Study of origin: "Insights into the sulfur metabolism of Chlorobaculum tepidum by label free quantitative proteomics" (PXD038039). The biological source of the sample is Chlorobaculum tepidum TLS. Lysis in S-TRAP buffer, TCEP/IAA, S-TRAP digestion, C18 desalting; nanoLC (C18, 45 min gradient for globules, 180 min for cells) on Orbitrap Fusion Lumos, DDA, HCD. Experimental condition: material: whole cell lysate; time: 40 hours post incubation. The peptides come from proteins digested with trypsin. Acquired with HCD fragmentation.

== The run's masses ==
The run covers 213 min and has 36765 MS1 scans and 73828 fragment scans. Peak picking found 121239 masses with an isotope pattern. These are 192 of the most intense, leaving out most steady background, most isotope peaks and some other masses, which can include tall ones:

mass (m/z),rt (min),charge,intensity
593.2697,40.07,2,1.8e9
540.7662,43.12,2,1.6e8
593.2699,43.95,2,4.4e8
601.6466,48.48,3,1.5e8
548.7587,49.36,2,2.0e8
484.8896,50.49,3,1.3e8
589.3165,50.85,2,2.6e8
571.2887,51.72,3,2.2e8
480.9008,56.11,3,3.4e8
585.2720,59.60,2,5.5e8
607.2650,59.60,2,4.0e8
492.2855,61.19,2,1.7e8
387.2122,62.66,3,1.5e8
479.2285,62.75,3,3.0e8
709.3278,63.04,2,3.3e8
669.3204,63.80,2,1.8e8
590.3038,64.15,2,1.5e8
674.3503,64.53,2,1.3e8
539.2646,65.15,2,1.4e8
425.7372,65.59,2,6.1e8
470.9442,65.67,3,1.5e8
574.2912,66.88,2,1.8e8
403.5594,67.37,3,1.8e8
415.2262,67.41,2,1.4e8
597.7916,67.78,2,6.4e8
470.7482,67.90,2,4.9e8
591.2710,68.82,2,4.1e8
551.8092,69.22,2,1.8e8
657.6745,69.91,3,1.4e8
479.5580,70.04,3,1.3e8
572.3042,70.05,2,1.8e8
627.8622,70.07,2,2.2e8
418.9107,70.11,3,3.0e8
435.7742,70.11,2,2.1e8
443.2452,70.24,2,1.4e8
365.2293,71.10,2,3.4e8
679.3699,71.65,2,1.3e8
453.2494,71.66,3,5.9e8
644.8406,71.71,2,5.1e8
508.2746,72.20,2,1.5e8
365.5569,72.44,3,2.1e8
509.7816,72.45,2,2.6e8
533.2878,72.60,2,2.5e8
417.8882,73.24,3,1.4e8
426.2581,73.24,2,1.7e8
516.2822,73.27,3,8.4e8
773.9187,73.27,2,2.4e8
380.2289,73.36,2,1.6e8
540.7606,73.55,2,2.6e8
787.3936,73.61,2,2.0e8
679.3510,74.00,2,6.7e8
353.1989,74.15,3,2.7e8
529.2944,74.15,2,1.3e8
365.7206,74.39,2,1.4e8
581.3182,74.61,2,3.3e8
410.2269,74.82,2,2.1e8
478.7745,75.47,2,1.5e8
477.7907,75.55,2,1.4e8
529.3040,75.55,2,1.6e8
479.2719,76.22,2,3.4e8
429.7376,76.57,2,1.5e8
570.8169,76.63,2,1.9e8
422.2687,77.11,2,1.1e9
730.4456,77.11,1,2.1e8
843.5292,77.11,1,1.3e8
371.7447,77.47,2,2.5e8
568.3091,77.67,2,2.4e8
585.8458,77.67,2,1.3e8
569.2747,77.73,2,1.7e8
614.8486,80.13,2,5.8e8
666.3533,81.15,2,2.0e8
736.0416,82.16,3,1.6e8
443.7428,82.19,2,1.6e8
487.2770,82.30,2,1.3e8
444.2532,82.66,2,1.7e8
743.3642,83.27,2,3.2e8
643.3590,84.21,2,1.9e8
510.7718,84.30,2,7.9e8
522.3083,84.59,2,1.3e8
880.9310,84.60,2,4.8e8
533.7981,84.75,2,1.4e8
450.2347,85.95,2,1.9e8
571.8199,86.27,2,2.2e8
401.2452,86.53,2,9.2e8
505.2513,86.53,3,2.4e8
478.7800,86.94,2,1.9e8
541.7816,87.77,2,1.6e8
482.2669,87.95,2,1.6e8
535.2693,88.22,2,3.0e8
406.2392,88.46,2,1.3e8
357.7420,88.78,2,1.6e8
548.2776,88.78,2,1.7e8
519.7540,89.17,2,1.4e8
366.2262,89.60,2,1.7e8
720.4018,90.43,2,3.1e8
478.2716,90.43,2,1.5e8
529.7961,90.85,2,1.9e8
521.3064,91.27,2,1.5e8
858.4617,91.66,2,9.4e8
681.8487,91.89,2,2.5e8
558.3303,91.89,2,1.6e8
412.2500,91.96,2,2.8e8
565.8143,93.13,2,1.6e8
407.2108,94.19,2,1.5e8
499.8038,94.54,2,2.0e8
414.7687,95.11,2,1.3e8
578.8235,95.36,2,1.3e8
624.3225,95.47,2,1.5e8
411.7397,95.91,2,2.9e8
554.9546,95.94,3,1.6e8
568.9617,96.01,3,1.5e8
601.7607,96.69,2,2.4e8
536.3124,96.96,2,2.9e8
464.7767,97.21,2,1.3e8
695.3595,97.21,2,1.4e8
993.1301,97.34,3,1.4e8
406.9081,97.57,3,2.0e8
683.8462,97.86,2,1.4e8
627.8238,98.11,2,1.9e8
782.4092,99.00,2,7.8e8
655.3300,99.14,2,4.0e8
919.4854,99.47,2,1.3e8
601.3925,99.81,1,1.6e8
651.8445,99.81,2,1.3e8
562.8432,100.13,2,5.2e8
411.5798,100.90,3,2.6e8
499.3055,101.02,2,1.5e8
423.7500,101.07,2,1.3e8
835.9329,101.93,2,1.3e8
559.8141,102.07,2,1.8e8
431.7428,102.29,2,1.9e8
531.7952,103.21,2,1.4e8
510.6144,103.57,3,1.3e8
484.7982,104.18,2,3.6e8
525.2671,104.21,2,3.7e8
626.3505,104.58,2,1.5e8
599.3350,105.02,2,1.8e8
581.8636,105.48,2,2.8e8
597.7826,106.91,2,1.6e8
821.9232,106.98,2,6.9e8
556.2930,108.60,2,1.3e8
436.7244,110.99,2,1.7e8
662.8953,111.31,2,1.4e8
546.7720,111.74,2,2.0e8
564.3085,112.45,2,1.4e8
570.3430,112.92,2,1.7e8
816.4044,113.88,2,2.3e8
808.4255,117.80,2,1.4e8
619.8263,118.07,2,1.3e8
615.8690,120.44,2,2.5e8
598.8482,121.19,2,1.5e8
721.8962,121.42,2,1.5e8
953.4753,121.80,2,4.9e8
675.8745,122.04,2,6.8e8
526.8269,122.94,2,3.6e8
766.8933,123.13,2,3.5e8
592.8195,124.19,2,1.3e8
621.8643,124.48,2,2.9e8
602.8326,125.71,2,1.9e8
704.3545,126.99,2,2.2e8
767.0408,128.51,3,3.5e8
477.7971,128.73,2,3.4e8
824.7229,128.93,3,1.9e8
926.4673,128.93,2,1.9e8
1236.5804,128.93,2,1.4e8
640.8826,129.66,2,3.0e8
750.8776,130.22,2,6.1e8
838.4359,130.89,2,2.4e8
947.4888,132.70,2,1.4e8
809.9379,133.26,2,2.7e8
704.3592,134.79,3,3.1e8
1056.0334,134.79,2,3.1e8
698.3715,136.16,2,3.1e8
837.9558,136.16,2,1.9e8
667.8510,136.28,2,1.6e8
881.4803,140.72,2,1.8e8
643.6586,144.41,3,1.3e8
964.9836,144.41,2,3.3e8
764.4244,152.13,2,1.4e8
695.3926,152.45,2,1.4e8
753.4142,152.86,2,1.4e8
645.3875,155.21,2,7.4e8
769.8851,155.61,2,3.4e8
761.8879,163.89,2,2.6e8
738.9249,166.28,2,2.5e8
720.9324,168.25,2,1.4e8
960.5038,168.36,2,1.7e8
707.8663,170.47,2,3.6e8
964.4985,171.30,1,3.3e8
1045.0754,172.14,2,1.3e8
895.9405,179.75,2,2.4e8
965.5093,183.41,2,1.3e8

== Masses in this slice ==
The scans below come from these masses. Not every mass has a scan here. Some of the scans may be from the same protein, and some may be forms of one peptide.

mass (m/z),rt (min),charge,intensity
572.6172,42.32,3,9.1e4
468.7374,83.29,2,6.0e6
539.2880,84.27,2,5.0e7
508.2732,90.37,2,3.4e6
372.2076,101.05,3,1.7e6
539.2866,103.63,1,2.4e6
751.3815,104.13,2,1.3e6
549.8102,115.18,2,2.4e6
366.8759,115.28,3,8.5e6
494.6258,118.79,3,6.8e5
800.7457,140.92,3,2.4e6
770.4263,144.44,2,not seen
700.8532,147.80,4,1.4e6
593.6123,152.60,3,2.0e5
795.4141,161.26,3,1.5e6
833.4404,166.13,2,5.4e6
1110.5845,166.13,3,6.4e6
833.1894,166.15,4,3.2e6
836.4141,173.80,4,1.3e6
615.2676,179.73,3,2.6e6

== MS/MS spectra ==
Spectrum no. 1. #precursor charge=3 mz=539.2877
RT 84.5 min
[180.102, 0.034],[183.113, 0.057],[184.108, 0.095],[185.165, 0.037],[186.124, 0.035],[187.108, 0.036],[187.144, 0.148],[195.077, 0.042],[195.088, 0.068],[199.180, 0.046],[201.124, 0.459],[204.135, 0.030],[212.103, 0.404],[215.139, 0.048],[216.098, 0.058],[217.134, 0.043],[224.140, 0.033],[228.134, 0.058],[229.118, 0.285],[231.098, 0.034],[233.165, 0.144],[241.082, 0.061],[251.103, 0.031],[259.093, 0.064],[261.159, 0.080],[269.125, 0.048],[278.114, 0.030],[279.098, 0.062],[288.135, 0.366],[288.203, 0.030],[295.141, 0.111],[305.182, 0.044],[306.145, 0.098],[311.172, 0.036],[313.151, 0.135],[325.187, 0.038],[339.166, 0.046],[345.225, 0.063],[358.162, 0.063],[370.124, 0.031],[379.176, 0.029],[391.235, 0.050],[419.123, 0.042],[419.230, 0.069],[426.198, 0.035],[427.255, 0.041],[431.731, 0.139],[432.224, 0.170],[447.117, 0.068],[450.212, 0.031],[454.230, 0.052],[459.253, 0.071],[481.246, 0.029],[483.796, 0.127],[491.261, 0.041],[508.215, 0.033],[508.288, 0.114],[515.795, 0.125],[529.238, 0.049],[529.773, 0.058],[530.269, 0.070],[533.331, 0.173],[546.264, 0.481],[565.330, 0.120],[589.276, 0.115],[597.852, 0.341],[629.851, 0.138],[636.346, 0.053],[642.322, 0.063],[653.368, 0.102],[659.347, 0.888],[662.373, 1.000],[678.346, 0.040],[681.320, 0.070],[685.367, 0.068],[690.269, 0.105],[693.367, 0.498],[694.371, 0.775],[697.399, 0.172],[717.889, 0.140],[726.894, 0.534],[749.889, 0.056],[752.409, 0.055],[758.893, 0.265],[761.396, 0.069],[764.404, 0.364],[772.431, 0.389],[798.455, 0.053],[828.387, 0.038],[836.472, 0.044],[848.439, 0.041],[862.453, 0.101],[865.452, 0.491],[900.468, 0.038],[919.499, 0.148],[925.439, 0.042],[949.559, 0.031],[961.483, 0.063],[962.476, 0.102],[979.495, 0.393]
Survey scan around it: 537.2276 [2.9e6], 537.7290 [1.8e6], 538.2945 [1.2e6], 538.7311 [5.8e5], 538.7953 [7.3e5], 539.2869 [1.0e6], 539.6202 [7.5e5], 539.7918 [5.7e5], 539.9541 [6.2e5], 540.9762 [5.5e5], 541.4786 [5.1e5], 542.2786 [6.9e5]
Proposed sequence: VEEEVIRPTLAGM(ox)R - 99%
Protein: Phosphoribosylamine--glycine ligase (purD, Q8KBV8)
Peak identities: y3 379.176 | y4 450.212 | y7 761.396 | y8²⁺ 459.253 | y9²⁺ 515.795 | y10²⁺ 565.330 | y11²⁺ 629.851 | y12²⁺ 694.371 | y13²⁺ 758.893 | b2 229.118 | b3 358.162 | y7-CH4SO 697.399 | y8-NH3 900.468 | y8-CH4SO²⁺ 427.255 | y9-CH4SO²⁺ 483.796 | y10-CH4SO²⁺ 533.331 | y11-CH4SO²⁺ 597.852 | y12-CH4SO²⁺ 662.373 | y12-H2O²⁺ 685.367 | y13-CH4SO²⁺ 726.894 | y13-H2O²⁺ 749.889 | b7-H2O²⁺ 419.230 | a2 201.124
Probable co-eluting peptide: GTFIINGAER, 2+, precursor 539.29. Ions: b3 306.145 | y4 432.224 | y5 546.264 | y6 659.347 | y7 772.431 | y8 919.499

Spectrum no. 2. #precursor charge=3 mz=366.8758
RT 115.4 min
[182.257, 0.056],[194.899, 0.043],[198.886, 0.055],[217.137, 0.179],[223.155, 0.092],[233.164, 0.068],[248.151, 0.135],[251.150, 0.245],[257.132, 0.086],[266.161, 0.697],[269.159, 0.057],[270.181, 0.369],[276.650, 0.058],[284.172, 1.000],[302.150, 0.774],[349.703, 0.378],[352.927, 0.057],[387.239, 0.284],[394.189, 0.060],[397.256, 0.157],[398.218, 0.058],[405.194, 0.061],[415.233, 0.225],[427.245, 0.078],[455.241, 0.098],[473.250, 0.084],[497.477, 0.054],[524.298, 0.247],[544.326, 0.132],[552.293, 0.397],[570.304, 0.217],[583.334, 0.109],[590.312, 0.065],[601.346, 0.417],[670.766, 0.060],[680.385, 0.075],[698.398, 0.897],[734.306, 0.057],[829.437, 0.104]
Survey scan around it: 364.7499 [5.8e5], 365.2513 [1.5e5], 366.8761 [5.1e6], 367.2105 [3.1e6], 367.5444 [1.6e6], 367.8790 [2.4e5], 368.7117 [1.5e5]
Proposed sequence: VGIMPGFIHK - 99%
Protein: Succinate--CoA ligase [ADP-forming] subunit alpha (sucD, Q8KFQ3)
Peak identities: y2 284.172 | y3 397.256 | y4 544.326 | y5 601.346 | y6 698.398 | y6²⁺ 349.703 | y7 829.437 | b3 270.181 | y2-H2O 266.161 | int IH-CO 223.155 | int IH 251.150 | int PGF 302.150 | int FIH 398.218 | int PGFI 415.233 | int GFIH 455.241 | int PGFIH 552.293

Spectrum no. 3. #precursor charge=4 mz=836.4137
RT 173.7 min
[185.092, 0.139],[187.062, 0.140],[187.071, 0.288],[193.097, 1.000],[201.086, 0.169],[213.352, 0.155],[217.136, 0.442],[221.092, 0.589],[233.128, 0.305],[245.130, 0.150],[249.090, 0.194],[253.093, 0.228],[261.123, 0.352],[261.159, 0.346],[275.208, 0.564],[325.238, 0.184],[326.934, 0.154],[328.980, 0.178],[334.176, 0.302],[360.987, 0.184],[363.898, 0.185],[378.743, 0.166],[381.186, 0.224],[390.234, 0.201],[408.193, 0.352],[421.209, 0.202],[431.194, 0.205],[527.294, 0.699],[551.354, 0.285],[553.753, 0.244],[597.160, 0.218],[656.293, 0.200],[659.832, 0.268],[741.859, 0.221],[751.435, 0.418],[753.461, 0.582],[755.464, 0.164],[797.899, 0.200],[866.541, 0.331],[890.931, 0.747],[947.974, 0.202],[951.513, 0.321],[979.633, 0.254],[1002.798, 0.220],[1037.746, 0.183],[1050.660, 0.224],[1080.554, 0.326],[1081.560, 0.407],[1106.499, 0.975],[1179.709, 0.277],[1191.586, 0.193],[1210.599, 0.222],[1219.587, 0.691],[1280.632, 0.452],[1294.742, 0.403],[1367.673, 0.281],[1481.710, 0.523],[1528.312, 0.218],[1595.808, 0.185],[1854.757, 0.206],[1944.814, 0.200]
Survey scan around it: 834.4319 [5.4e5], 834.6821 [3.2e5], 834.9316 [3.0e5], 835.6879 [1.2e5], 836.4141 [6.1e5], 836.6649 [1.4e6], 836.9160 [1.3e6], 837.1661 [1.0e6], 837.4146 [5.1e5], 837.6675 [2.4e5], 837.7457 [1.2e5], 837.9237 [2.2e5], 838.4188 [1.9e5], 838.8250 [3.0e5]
Proposed sequence: LFAKDDETEGLVMIGEIGGSAEEEAAEYIKK - 90%
Protein: Succinate--CoA ligase [ADP-forming] subunit alpha (sucD, Q8KFQ3)
Peak identities: y2 275.208 | y4 551.354 | y6 751.435 | y8 951.513 | y9 1080.554 | y11 1280.632 | y12 1367.673 | y14 1481.710 | y15²⁺ 797.899 | y17²⁺ 890.931 | b2 261.159 | b10 1106.499 | b10²⁺ 553.753 | b11 1219.587 | b12²⁺ 659.832 | y10-H2O 1191.586 | int MIGE 431.194 | y9 isotope 1081.560
Probable co-eluting peptide: GYLSPYFVTNSETM(ox)EAELDEALILIHDKK, 4+, precursor 836.42. Ions: b2 221.092 | b3 334.176 | y3 390.234 | b4 421.209 | y4 527.294 | y6 753.461 | y7 866.541 | y8 979.633 | y9 1050.660 | y10 1179.709 | y11 1294.742

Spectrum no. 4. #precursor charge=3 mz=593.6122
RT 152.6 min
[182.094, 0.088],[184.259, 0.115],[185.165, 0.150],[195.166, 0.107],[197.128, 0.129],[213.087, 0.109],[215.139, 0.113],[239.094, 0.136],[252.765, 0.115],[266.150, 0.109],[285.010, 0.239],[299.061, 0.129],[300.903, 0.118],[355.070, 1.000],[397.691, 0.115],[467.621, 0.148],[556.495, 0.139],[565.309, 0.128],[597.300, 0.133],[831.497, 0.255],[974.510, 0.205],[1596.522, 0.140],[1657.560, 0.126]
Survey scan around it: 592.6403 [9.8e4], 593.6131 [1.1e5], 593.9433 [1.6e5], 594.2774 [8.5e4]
Proposed sequence: no confident match

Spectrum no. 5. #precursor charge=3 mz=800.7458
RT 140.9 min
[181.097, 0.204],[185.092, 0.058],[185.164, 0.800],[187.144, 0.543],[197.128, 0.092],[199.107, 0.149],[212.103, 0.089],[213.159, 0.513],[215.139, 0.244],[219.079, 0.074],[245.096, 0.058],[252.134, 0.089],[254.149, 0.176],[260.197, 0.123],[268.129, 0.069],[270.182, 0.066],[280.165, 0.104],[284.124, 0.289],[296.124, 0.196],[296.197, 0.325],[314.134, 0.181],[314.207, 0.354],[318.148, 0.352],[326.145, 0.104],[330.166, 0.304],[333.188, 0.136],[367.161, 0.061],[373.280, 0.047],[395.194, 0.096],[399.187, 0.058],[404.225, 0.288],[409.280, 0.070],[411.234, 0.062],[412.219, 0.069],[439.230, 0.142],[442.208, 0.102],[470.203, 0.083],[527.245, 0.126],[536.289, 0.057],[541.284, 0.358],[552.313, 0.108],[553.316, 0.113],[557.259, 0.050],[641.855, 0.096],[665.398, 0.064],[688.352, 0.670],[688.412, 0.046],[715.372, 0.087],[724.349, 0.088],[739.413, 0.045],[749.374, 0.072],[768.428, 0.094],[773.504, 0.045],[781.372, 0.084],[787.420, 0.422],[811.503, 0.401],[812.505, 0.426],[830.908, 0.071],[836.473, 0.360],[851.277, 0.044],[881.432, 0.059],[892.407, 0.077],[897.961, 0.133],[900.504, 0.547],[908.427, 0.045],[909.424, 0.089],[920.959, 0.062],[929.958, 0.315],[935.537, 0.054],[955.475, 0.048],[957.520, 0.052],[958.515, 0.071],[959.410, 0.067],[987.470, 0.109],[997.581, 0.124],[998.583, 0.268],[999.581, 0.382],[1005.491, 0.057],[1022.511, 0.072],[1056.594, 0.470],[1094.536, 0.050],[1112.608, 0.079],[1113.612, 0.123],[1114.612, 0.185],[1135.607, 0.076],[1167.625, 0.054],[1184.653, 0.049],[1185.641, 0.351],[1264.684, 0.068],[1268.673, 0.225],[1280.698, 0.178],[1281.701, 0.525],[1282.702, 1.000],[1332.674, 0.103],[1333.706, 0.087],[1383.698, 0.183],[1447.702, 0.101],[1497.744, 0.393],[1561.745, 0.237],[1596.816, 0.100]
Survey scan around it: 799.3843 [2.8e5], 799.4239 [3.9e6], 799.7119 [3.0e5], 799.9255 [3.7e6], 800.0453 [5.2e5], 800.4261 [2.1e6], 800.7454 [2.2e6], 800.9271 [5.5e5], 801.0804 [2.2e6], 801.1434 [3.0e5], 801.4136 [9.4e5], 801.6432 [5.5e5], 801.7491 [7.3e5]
Proposed sequence: VITIDPTVNDM(ox)EGVLVFHAGTR - 99%
Protein: Phosphoribosylamine--glycine ligase (purD, Q8KBV8)
Peak identities: y3 333.188 | y4 404.225 | y5 541.284 | y6 688.352 | y7 787.420 | y8 900.504 | y9 999.581 | y10 1056.594 | y11 1185.641 | y12 1332.674 | y13 1447.702 | y13²⁺ 724.349 | y14 1561.745 | y14²⁺ 781.372 | y15²⁺ 830.908 | y16²⁺ 881.432 | y17²⁺ 929.958 | y18²⁺ 987.470 | y20²⁺ 1094.536 | b2 213.159 | b3 314.207 | y11-H2O 1167.625 | y12-CH4SO 1268.673 | y13-CH4SO 1383.698 | y14-CH4SO 1497.744 | y14-CH4SO²⁺ 749.374 | y15-CH4SO 1596.816 | y17-CH4SO²⁺ 897.961 | y17-H2O²⁺ 920.959 | y18-CH4SO²⁺ 955.475 | b3-H2O 296.197 | b4-H2O 409.280 | a2 185.164 | int GVL 270.182 | int DPT-H2O 296.124 | int DPT 314.134 | int TID 330.166 | int PTVN 412.219 | int PTVND 527.245
Probable co-eluting peptide: VAM(ox)PADWPNNLLIK, 2+, precursor 799.42. Ions: y2 260.197 | b3 318.148 | y3 373.280 | y7 811.503 | y8 997.581 | y9 1112.608 | y11 1280.698

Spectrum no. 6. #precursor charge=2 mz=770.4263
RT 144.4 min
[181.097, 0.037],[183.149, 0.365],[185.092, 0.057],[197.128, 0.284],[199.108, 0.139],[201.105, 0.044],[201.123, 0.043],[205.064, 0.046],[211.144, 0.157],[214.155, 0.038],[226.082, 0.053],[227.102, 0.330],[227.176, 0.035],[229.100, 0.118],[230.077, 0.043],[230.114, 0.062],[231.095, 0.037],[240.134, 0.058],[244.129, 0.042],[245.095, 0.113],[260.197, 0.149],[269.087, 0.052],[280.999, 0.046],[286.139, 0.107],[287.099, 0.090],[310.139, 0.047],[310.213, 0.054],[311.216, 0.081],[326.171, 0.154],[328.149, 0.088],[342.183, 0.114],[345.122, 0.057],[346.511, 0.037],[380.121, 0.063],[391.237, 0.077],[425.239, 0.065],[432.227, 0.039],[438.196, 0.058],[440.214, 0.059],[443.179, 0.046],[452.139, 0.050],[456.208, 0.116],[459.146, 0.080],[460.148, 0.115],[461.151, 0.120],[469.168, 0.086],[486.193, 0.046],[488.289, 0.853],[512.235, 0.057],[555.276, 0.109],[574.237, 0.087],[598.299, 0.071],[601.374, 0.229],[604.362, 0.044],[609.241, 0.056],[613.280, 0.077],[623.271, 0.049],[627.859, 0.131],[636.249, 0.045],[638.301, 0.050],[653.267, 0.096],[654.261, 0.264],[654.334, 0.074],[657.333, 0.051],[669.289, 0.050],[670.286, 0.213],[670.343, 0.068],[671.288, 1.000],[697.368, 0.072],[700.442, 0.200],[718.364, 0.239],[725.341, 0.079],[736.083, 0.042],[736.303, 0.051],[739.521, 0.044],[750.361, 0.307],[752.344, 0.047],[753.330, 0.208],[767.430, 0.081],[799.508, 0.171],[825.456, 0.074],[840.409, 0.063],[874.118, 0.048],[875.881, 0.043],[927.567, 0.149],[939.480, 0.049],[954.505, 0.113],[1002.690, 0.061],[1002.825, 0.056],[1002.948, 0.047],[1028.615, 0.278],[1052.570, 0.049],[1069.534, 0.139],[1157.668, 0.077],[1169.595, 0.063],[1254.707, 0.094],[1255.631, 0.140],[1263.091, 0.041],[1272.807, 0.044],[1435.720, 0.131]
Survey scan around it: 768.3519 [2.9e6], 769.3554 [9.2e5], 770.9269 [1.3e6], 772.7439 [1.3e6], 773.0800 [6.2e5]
Proposed sequence: LGDPETQVVLPMLK - 99%
Protein: Phosphoribosylamine--glycine ligase (purD, Q8KBV8)
Peak identities: y2 260.197 | y3 391.237 | y4 488.289 | y5 601.374 | y6 700.442 | y7 799.508 | y8 927.567 | y9 1028.615 | y10 1157.668 | y11 1254.707 | y11²⁺ 627.859 | b3 286.139 | b5 512.235 | b6 613.280 | b8 840.409 | b9 939.480 | b10 1052.570 | int PET-H2O 310.139 | int VLP 310.213 | int PET 328.149 | int LPM 342.183 | int DPET 443.179 | int PETQ 456.208 | int PETQV 555.276

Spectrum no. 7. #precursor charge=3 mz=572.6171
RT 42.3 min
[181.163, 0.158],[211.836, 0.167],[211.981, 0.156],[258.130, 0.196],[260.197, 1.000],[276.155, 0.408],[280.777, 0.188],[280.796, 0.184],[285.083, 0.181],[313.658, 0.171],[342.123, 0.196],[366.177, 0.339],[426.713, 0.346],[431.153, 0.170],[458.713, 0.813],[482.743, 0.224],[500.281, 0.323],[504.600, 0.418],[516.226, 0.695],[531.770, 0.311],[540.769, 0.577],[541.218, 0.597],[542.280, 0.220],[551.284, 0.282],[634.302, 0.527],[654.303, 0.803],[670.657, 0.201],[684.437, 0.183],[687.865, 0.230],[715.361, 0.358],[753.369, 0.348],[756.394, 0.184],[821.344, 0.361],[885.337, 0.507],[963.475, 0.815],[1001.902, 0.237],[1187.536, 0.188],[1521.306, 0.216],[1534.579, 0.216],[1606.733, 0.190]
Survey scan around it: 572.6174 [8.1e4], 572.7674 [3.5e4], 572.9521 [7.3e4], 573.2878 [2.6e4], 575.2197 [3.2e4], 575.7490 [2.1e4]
Proposed sequence: M(ox)GHAGAIVSGGKGTAEEK - 90%
Protein: Succinate--CoA ligase [ADP-forming] subunit alpha (sucD, Q8KFQ3)
Peak identities: y2 276.155 | y6 634.302 | y10 963.475 | y11²⁺ 531.770 | y15²⁺ 687.865 | y16²⁺ 756.394 | y16³⁺ 504.600 | b3 342.123 | b6 541.218 | b7 654.303 | b8 753.369 | precursor-CH4SO³⁺ 551.284

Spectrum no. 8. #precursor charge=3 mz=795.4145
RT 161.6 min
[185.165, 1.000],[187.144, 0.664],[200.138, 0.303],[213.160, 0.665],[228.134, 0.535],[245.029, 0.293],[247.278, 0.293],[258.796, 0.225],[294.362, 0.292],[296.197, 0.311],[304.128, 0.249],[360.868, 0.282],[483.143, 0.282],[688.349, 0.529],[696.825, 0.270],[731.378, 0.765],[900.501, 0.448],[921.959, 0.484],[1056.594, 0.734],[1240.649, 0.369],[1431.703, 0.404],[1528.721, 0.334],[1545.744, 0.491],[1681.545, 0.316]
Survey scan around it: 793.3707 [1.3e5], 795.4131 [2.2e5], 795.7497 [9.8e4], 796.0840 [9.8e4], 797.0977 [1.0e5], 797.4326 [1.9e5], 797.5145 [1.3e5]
Relative to scan 5, the neutral mass is about 15.99 Da lighter. Recurring here: that scan's b2, y6, y8 and y10. Moved by the same mass, divided by the ion's charge: that scan's y13 to 1431.703, y14 to 1545.744, y17²⁺ to 921.959.
Proposed sequence: VITIDPTVNDMEGVLVFHAGTR - 90%
Protein: Phosphoribosylamine--glycine ligase (purD, Q8KBV8)
Peak identities: y6 688.349 | y8 900.501 | y10 1056.594 | y13 1431.703 | y14 1545.744 | y17²⁺ 921.959 | b2 213.160 | y14-NH3 1528.721 | b3-H2O 296.197 | a2 185.165

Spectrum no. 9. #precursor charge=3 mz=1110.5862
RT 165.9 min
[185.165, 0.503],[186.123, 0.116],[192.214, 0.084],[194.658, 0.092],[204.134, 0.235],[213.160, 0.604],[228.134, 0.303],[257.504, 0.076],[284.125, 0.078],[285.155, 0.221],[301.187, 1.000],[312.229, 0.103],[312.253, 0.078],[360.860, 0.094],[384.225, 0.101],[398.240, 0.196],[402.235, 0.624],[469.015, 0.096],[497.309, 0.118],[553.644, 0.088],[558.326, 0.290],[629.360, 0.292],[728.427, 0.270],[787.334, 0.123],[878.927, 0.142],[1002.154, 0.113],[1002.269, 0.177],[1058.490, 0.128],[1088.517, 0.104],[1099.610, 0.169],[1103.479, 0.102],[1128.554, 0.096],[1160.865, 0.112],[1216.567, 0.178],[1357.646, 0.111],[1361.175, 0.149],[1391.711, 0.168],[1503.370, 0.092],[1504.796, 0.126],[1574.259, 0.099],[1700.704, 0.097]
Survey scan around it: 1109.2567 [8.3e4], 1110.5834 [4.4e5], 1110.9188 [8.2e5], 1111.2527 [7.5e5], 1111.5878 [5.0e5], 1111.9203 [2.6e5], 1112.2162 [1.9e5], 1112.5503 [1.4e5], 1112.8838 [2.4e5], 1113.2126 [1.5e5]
Proposed sequence: LVVQGITGGEGTFHTSQILEYGTNVVAGVTPGK - 90%
Protein: Succinate--CoA ligase [ADP-forming] subunit alpha (sucD, Q8KFQ3)
Peak identities: y2 204.134 | y3 301.187 | y4 402.235 | y6 558.326 | y7 629.360 | y8 728.427 | y12 1099.610 | y14 1391.711 | y15 1504.796 | b2 213.160 | b3 312.229 | b5 497.309 | y2-H2O 186.123 | y4-H2O 384.225 | a2 185.165 | int VQ 228.134 | int VQG 285.155 | int VQGI 398.240

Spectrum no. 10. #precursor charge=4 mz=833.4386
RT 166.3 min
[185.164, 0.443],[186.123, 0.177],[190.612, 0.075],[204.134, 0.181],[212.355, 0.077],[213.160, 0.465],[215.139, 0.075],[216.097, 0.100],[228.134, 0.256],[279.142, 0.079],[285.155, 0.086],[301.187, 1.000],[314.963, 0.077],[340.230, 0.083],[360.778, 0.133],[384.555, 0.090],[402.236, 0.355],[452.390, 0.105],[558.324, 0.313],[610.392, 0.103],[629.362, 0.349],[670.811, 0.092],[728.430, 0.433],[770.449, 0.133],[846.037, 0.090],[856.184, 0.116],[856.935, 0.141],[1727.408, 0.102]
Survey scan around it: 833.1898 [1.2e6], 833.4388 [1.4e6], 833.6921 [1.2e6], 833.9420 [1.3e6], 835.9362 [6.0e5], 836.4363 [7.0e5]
Proposed sequence: LVVQGITGGEGTFHTSQILEYGTNVVAGVTPGK as its M+1 isotope - 80% or LVVQGITGGEGTFHTSQILEYGTN(deam)VVAGVTPGK - 10%
Either deamidation, or the instrument picked a heavier isotope.
Protein: Succinate--CoA ligase [ADP-forming] subunit alpha (sucD, Q8KFQ3)
Peak identities, assuming the first: y2 204.134 | y3 301.187 | y4 402.236 | y6 558.324 | y7 629.362 | y8 728.430 | b2 213.160 | b6 610.392 | b17²⁺ 856.935 | y2-H2O 186.123 | a2 185.164 | int IT 215.139 | int SQ 216.097 | int VQ 228.134 | int VQG 285.155

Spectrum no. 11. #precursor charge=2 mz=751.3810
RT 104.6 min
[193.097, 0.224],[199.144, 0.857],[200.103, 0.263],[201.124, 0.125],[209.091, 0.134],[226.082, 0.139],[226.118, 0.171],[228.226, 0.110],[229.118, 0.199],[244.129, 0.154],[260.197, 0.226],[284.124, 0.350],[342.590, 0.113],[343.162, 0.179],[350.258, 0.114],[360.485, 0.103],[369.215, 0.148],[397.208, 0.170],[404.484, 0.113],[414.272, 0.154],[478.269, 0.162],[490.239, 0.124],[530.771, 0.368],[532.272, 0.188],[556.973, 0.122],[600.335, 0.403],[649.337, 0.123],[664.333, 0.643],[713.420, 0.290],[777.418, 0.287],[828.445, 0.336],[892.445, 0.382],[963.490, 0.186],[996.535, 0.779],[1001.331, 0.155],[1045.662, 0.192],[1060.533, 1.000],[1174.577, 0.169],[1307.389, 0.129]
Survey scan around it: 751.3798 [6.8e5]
Proposed sequence: VVENPADIGEAM(ox)LK - 99%
Protein: Succinate--CoA ligase [ADP-forming] subunit alpha (sucD, Q8KFQ3)
Peak identities: y2 260.197 | y4 478.269 | y6 664.333 | y7 777.418 | y8 892.445 | y9 963.490 | y10 1060.533 | y10²⁺ 530.771 | y11 1174.577 | b2 199.144 | y4-CH4SO 414.272 | y6-CH4SO 600.335 | y7-CH4SO 713.420 | y8-CH4SO 828.445 | y10-CH4SO 996.535 | int VE-CO 201.124 | int VE 229.118 | int PAD 284.124 | int VEN 343.162 | int PADI 397.208

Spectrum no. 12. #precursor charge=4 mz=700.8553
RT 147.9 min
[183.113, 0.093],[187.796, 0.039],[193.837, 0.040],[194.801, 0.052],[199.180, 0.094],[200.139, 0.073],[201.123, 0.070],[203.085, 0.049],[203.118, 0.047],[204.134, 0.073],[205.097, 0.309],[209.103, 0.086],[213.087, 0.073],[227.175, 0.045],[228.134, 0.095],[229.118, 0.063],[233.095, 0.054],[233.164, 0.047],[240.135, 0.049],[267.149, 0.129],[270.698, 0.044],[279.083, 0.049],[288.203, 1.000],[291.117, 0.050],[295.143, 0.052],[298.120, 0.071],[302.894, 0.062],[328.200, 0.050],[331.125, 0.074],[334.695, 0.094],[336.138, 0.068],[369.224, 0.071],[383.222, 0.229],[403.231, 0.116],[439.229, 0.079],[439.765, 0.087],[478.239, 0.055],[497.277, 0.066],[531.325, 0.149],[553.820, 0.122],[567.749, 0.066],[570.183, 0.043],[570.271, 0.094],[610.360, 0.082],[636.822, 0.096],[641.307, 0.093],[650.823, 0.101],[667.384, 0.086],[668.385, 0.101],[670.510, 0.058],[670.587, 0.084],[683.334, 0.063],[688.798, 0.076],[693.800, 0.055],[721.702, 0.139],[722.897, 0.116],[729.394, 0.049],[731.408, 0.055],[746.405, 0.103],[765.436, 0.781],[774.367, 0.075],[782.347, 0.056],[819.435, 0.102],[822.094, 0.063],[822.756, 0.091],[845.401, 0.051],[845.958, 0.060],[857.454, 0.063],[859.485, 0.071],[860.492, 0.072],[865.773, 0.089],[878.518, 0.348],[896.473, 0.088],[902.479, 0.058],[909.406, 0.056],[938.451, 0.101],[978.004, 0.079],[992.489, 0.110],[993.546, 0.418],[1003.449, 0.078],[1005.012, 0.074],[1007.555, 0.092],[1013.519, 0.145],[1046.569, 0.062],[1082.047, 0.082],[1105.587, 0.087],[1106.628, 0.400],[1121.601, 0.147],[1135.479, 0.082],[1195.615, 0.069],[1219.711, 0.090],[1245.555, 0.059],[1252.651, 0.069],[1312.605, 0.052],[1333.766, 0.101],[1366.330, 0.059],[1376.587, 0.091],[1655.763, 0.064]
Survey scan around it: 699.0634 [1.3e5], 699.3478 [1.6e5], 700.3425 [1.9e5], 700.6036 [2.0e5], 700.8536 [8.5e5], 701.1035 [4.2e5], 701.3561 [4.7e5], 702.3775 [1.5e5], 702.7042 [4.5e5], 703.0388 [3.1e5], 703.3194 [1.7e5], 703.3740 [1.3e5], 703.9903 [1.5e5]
Proposed sequence: unassigned
Part of the spectrum fits: GFMTTVHAYTNDQNILDLPHKDLR, 4+, precursor 700.60. Ions: b2 205.097 | y2 288.203 | b3 336.138 | y3 403.231 | y4 531.325 | y5 668.385 | y6 765.436 | b8 845.401 | y7 878.518 | y8 993.546 | y9 1106.628 | y10 1219.711 | y11 1333.766

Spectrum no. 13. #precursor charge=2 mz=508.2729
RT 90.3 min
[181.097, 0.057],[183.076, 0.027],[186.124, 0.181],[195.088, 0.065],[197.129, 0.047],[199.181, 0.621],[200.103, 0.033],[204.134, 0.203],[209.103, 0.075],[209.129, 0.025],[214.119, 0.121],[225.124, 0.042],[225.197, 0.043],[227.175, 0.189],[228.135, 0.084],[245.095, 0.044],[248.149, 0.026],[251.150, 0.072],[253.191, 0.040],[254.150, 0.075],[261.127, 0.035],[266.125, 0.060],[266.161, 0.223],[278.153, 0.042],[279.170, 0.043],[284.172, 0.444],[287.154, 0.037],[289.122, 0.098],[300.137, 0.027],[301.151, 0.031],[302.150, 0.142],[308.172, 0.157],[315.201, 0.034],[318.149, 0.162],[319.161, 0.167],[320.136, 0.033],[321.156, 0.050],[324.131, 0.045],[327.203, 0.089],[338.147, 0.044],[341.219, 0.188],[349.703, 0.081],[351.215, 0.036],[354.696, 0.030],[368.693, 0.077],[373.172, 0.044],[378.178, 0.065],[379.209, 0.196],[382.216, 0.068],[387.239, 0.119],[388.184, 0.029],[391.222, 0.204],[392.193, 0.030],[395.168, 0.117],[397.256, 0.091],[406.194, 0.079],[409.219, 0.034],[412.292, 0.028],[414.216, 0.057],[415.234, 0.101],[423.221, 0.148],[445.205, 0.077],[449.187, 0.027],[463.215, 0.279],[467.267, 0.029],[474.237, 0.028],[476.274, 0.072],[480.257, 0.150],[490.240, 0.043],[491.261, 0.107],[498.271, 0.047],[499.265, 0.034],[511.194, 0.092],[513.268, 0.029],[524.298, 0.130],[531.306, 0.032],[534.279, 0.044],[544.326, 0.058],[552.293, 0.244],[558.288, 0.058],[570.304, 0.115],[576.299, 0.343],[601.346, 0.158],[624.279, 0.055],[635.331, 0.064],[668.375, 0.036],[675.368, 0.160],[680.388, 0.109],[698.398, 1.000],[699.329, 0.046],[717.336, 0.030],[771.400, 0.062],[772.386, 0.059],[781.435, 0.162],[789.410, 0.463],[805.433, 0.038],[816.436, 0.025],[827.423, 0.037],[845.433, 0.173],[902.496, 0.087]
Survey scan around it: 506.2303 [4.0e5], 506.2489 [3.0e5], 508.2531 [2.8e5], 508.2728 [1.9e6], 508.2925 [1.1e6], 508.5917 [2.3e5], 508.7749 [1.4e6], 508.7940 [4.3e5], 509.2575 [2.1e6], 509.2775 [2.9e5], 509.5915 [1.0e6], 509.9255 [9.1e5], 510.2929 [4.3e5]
Relative to scan 2, the neutral mass is about 83.07 Da lighter. The peaks in common include scan 2's y2, y3, y4, y5, y6 and y6²⁺.
Proposed sequence: GIM(ox)PGFIHK - 99%
Protein: Succinate--CoA ligase [ADP-forming] subunit alpha (sucD, Q8KFQ3)
Peak identities: y2 284.172 | y3 397.256 | y4 544.326 | y5 601.346 | y6 698.398 | y6²⁺ 349.703 | y7 845.433 | y7²⁺ 423.221 | b3 318.149 | y2-H2O 266.161 | y7-CH4SO 781.435 | y7-CH4SO²⁺ 391.222 | b3-CH4SO 254.150 | b3-H2O 300.137 | b7-CH4SO 668.375 | b8-CH4SO 805.433 | precursor-CH4SO²⁺ 476.274 | precursor-H2O²⁺ 499.265 | int PGF 302.150 | int PGFI 415.234 | int M(ox)PGF 449.187 | int PGFIH 552.293

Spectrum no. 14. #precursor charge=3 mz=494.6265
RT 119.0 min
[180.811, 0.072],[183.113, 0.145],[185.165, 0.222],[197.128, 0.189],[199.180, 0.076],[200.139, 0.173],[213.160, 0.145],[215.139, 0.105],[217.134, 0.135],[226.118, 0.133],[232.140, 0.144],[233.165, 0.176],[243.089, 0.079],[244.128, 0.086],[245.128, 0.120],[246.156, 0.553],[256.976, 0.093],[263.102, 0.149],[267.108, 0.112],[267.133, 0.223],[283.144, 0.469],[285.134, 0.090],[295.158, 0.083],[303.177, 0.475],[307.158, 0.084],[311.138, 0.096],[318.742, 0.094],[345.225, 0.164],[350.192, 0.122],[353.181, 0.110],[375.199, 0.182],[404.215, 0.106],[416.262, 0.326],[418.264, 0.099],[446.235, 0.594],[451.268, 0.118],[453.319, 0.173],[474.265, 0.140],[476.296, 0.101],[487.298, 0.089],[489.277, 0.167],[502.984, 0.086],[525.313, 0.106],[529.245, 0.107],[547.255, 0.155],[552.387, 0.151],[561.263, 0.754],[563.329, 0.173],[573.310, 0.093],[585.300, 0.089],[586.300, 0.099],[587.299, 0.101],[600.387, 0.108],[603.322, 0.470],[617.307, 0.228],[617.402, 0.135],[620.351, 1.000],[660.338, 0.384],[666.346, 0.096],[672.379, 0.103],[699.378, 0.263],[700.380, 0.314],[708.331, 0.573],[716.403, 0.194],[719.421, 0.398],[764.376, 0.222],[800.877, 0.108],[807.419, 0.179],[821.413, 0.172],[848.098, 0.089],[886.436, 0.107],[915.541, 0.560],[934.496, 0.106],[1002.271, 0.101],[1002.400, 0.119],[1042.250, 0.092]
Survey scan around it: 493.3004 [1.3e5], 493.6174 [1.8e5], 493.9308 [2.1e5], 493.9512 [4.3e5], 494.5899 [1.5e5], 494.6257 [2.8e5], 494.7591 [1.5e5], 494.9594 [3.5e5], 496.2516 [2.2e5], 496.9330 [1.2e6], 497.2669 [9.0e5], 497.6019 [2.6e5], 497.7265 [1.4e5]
Proposed sequence: YFKKPVVGFIAGR - 99%
Protein: Succinate--CoA ligase [ADP-forming] subunit alpha (sucD, Q8KFQ3)
Peak identities: y2 232.140 | y3 303.177 | y4 416.262 | y5 563.329 | y6 620.351 | y7 719.421 | y9 915.541 | b2 311.138 | y6-NH3 603.322 | b8-H2O²⁺ 451.268 | a2 283.144 | int KKPV 453.319

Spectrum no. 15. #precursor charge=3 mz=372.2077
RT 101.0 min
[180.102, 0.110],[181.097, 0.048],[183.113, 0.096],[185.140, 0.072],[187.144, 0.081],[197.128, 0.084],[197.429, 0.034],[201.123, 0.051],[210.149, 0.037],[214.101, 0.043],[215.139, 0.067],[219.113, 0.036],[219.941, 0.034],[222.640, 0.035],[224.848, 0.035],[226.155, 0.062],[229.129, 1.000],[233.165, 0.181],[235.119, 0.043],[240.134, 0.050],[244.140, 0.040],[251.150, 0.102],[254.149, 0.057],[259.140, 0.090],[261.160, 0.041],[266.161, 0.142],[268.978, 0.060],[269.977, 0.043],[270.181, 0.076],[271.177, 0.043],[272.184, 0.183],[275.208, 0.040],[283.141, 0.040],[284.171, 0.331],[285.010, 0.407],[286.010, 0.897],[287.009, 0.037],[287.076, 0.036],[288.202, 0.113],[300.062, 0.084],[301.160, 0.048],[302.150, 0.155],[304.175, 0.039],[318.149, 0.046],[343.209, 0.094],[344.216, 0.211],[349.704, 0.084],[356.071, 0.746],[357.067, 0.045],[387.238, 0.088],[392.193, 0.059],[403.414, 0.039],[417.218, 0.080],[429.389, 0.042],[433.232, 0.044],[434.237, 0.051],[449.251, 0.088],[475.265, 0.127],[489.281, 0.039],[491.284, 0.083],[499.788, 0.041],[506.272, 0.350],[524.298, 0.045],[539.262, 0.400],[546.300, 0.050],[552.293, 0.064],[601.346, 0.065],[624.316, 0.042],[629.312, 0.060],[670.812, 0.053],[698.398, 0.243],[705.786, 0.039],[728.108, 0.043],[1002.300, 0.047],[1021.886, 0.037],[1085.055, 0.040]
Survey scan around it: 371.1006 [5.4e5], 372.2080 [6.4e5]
Against scan 2, the neutral mass is about 16.00 Da heavier. Recurring here: that scan's b3, y2, y5, y6 and y6²⁺.
Proposed sequence: VGIM(ox)PGFIHK - 90%
Protein: Succinate--CoA ligase [ADP-forming] subunit alpha (sucD, Q8KFQ3)
Peak identities: y2 284.171 | y5 601.346 | y6 698.398 | y6²⁺ 349.704 | b3 270.181 | b4 417.218 | y2-H2O 266.161

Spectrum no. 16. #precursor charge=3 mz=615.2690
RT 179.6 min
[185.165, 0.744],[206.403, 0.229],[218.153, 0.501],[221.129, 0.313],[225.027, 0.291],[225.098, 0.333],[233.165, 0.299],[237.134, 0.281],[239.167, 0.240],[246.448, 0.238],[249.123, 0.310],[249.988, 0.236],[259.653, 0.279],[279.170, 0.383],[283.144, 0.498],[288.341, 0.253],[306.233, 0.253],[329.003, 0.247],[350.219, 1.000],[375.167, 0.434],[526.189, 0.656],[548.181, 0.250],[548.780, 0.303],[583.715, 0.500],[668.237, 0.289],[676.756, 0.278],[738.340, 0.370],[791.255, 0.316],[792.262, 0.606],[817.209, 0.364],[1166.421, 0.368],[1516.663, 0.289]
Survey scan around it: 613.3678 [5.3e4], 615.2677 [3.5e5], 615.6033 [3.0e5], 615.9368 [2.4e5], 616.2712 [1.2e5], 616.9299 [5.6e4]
Proposed sequence: unidentified

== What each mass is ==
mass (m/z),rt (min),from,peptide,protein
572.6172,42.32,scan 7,M(ox)GHAGAIVSGGKGTAEEK,sucD
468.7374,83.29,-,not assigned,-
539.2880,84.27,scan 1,VEEEVIRPTLAGM(ox)R,purD
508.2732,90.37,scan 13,GIM(ox)PGFIHK,sucD
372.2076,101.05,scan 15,VGIM(ox)PGFIHK,sucD
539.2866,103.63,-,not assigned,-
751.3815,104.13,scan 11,VVENPADIGEAM(ox)LK,sucD
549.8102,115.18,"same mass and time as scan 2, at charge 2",VGIMPGFIHK,sucD
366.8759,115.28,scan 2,VGIMPGFIHK,sucD
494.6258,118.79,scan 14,YFKKPVVGFIAGR,sucD
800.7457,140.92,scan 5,VITIDPTVNDM(ox)EGVLVFHAGTR,purD
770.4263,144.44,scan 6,LGDPETQVVLPMLK,purD
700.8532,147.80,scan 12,not assigned,-
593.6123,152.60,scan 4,not assigned,-
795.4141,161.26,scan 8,VITIDPTVNDMEGVLVFHAGTR,purD
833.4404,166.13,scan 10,LVVQGITGGEGTFHTSQILEYGTNVVAGVTPGK as its M+1 isotope (uncertain),sucD
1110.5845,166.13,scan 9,LVVQGITGGEGTFHTSQILEYGTNVVAGVTPGK,sucD
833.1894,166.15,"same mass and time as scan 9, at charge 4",LVVQGITGGEGTFHTSQILEYGTNVVAGVTPGK,sucD
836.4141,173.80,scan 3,LFAKDDETEGLVMIGEIGGSAEEEAAEYIKK,sucD
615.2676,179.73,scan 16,not assigned,-

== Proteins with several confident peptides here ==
- Scans 1, 5, 6 and 8: 3 peptides of Phosphoribosylamine--glycine ligase (purD, Q8KBV8). These scans cover residues 249-262, 292-305 and 351-372 of its 425 residues.
- Scans 2, 3, 7, 9, 10, 11, 13, 14 and 15: 7 peptides of Succinate--CoA ligase [ADP-forming] subunit alpha (sucD, Q8KFQ3). These scans cover residues 11-43, 144-153, 203-246, 254-271 and 282-295 of its 300 residues.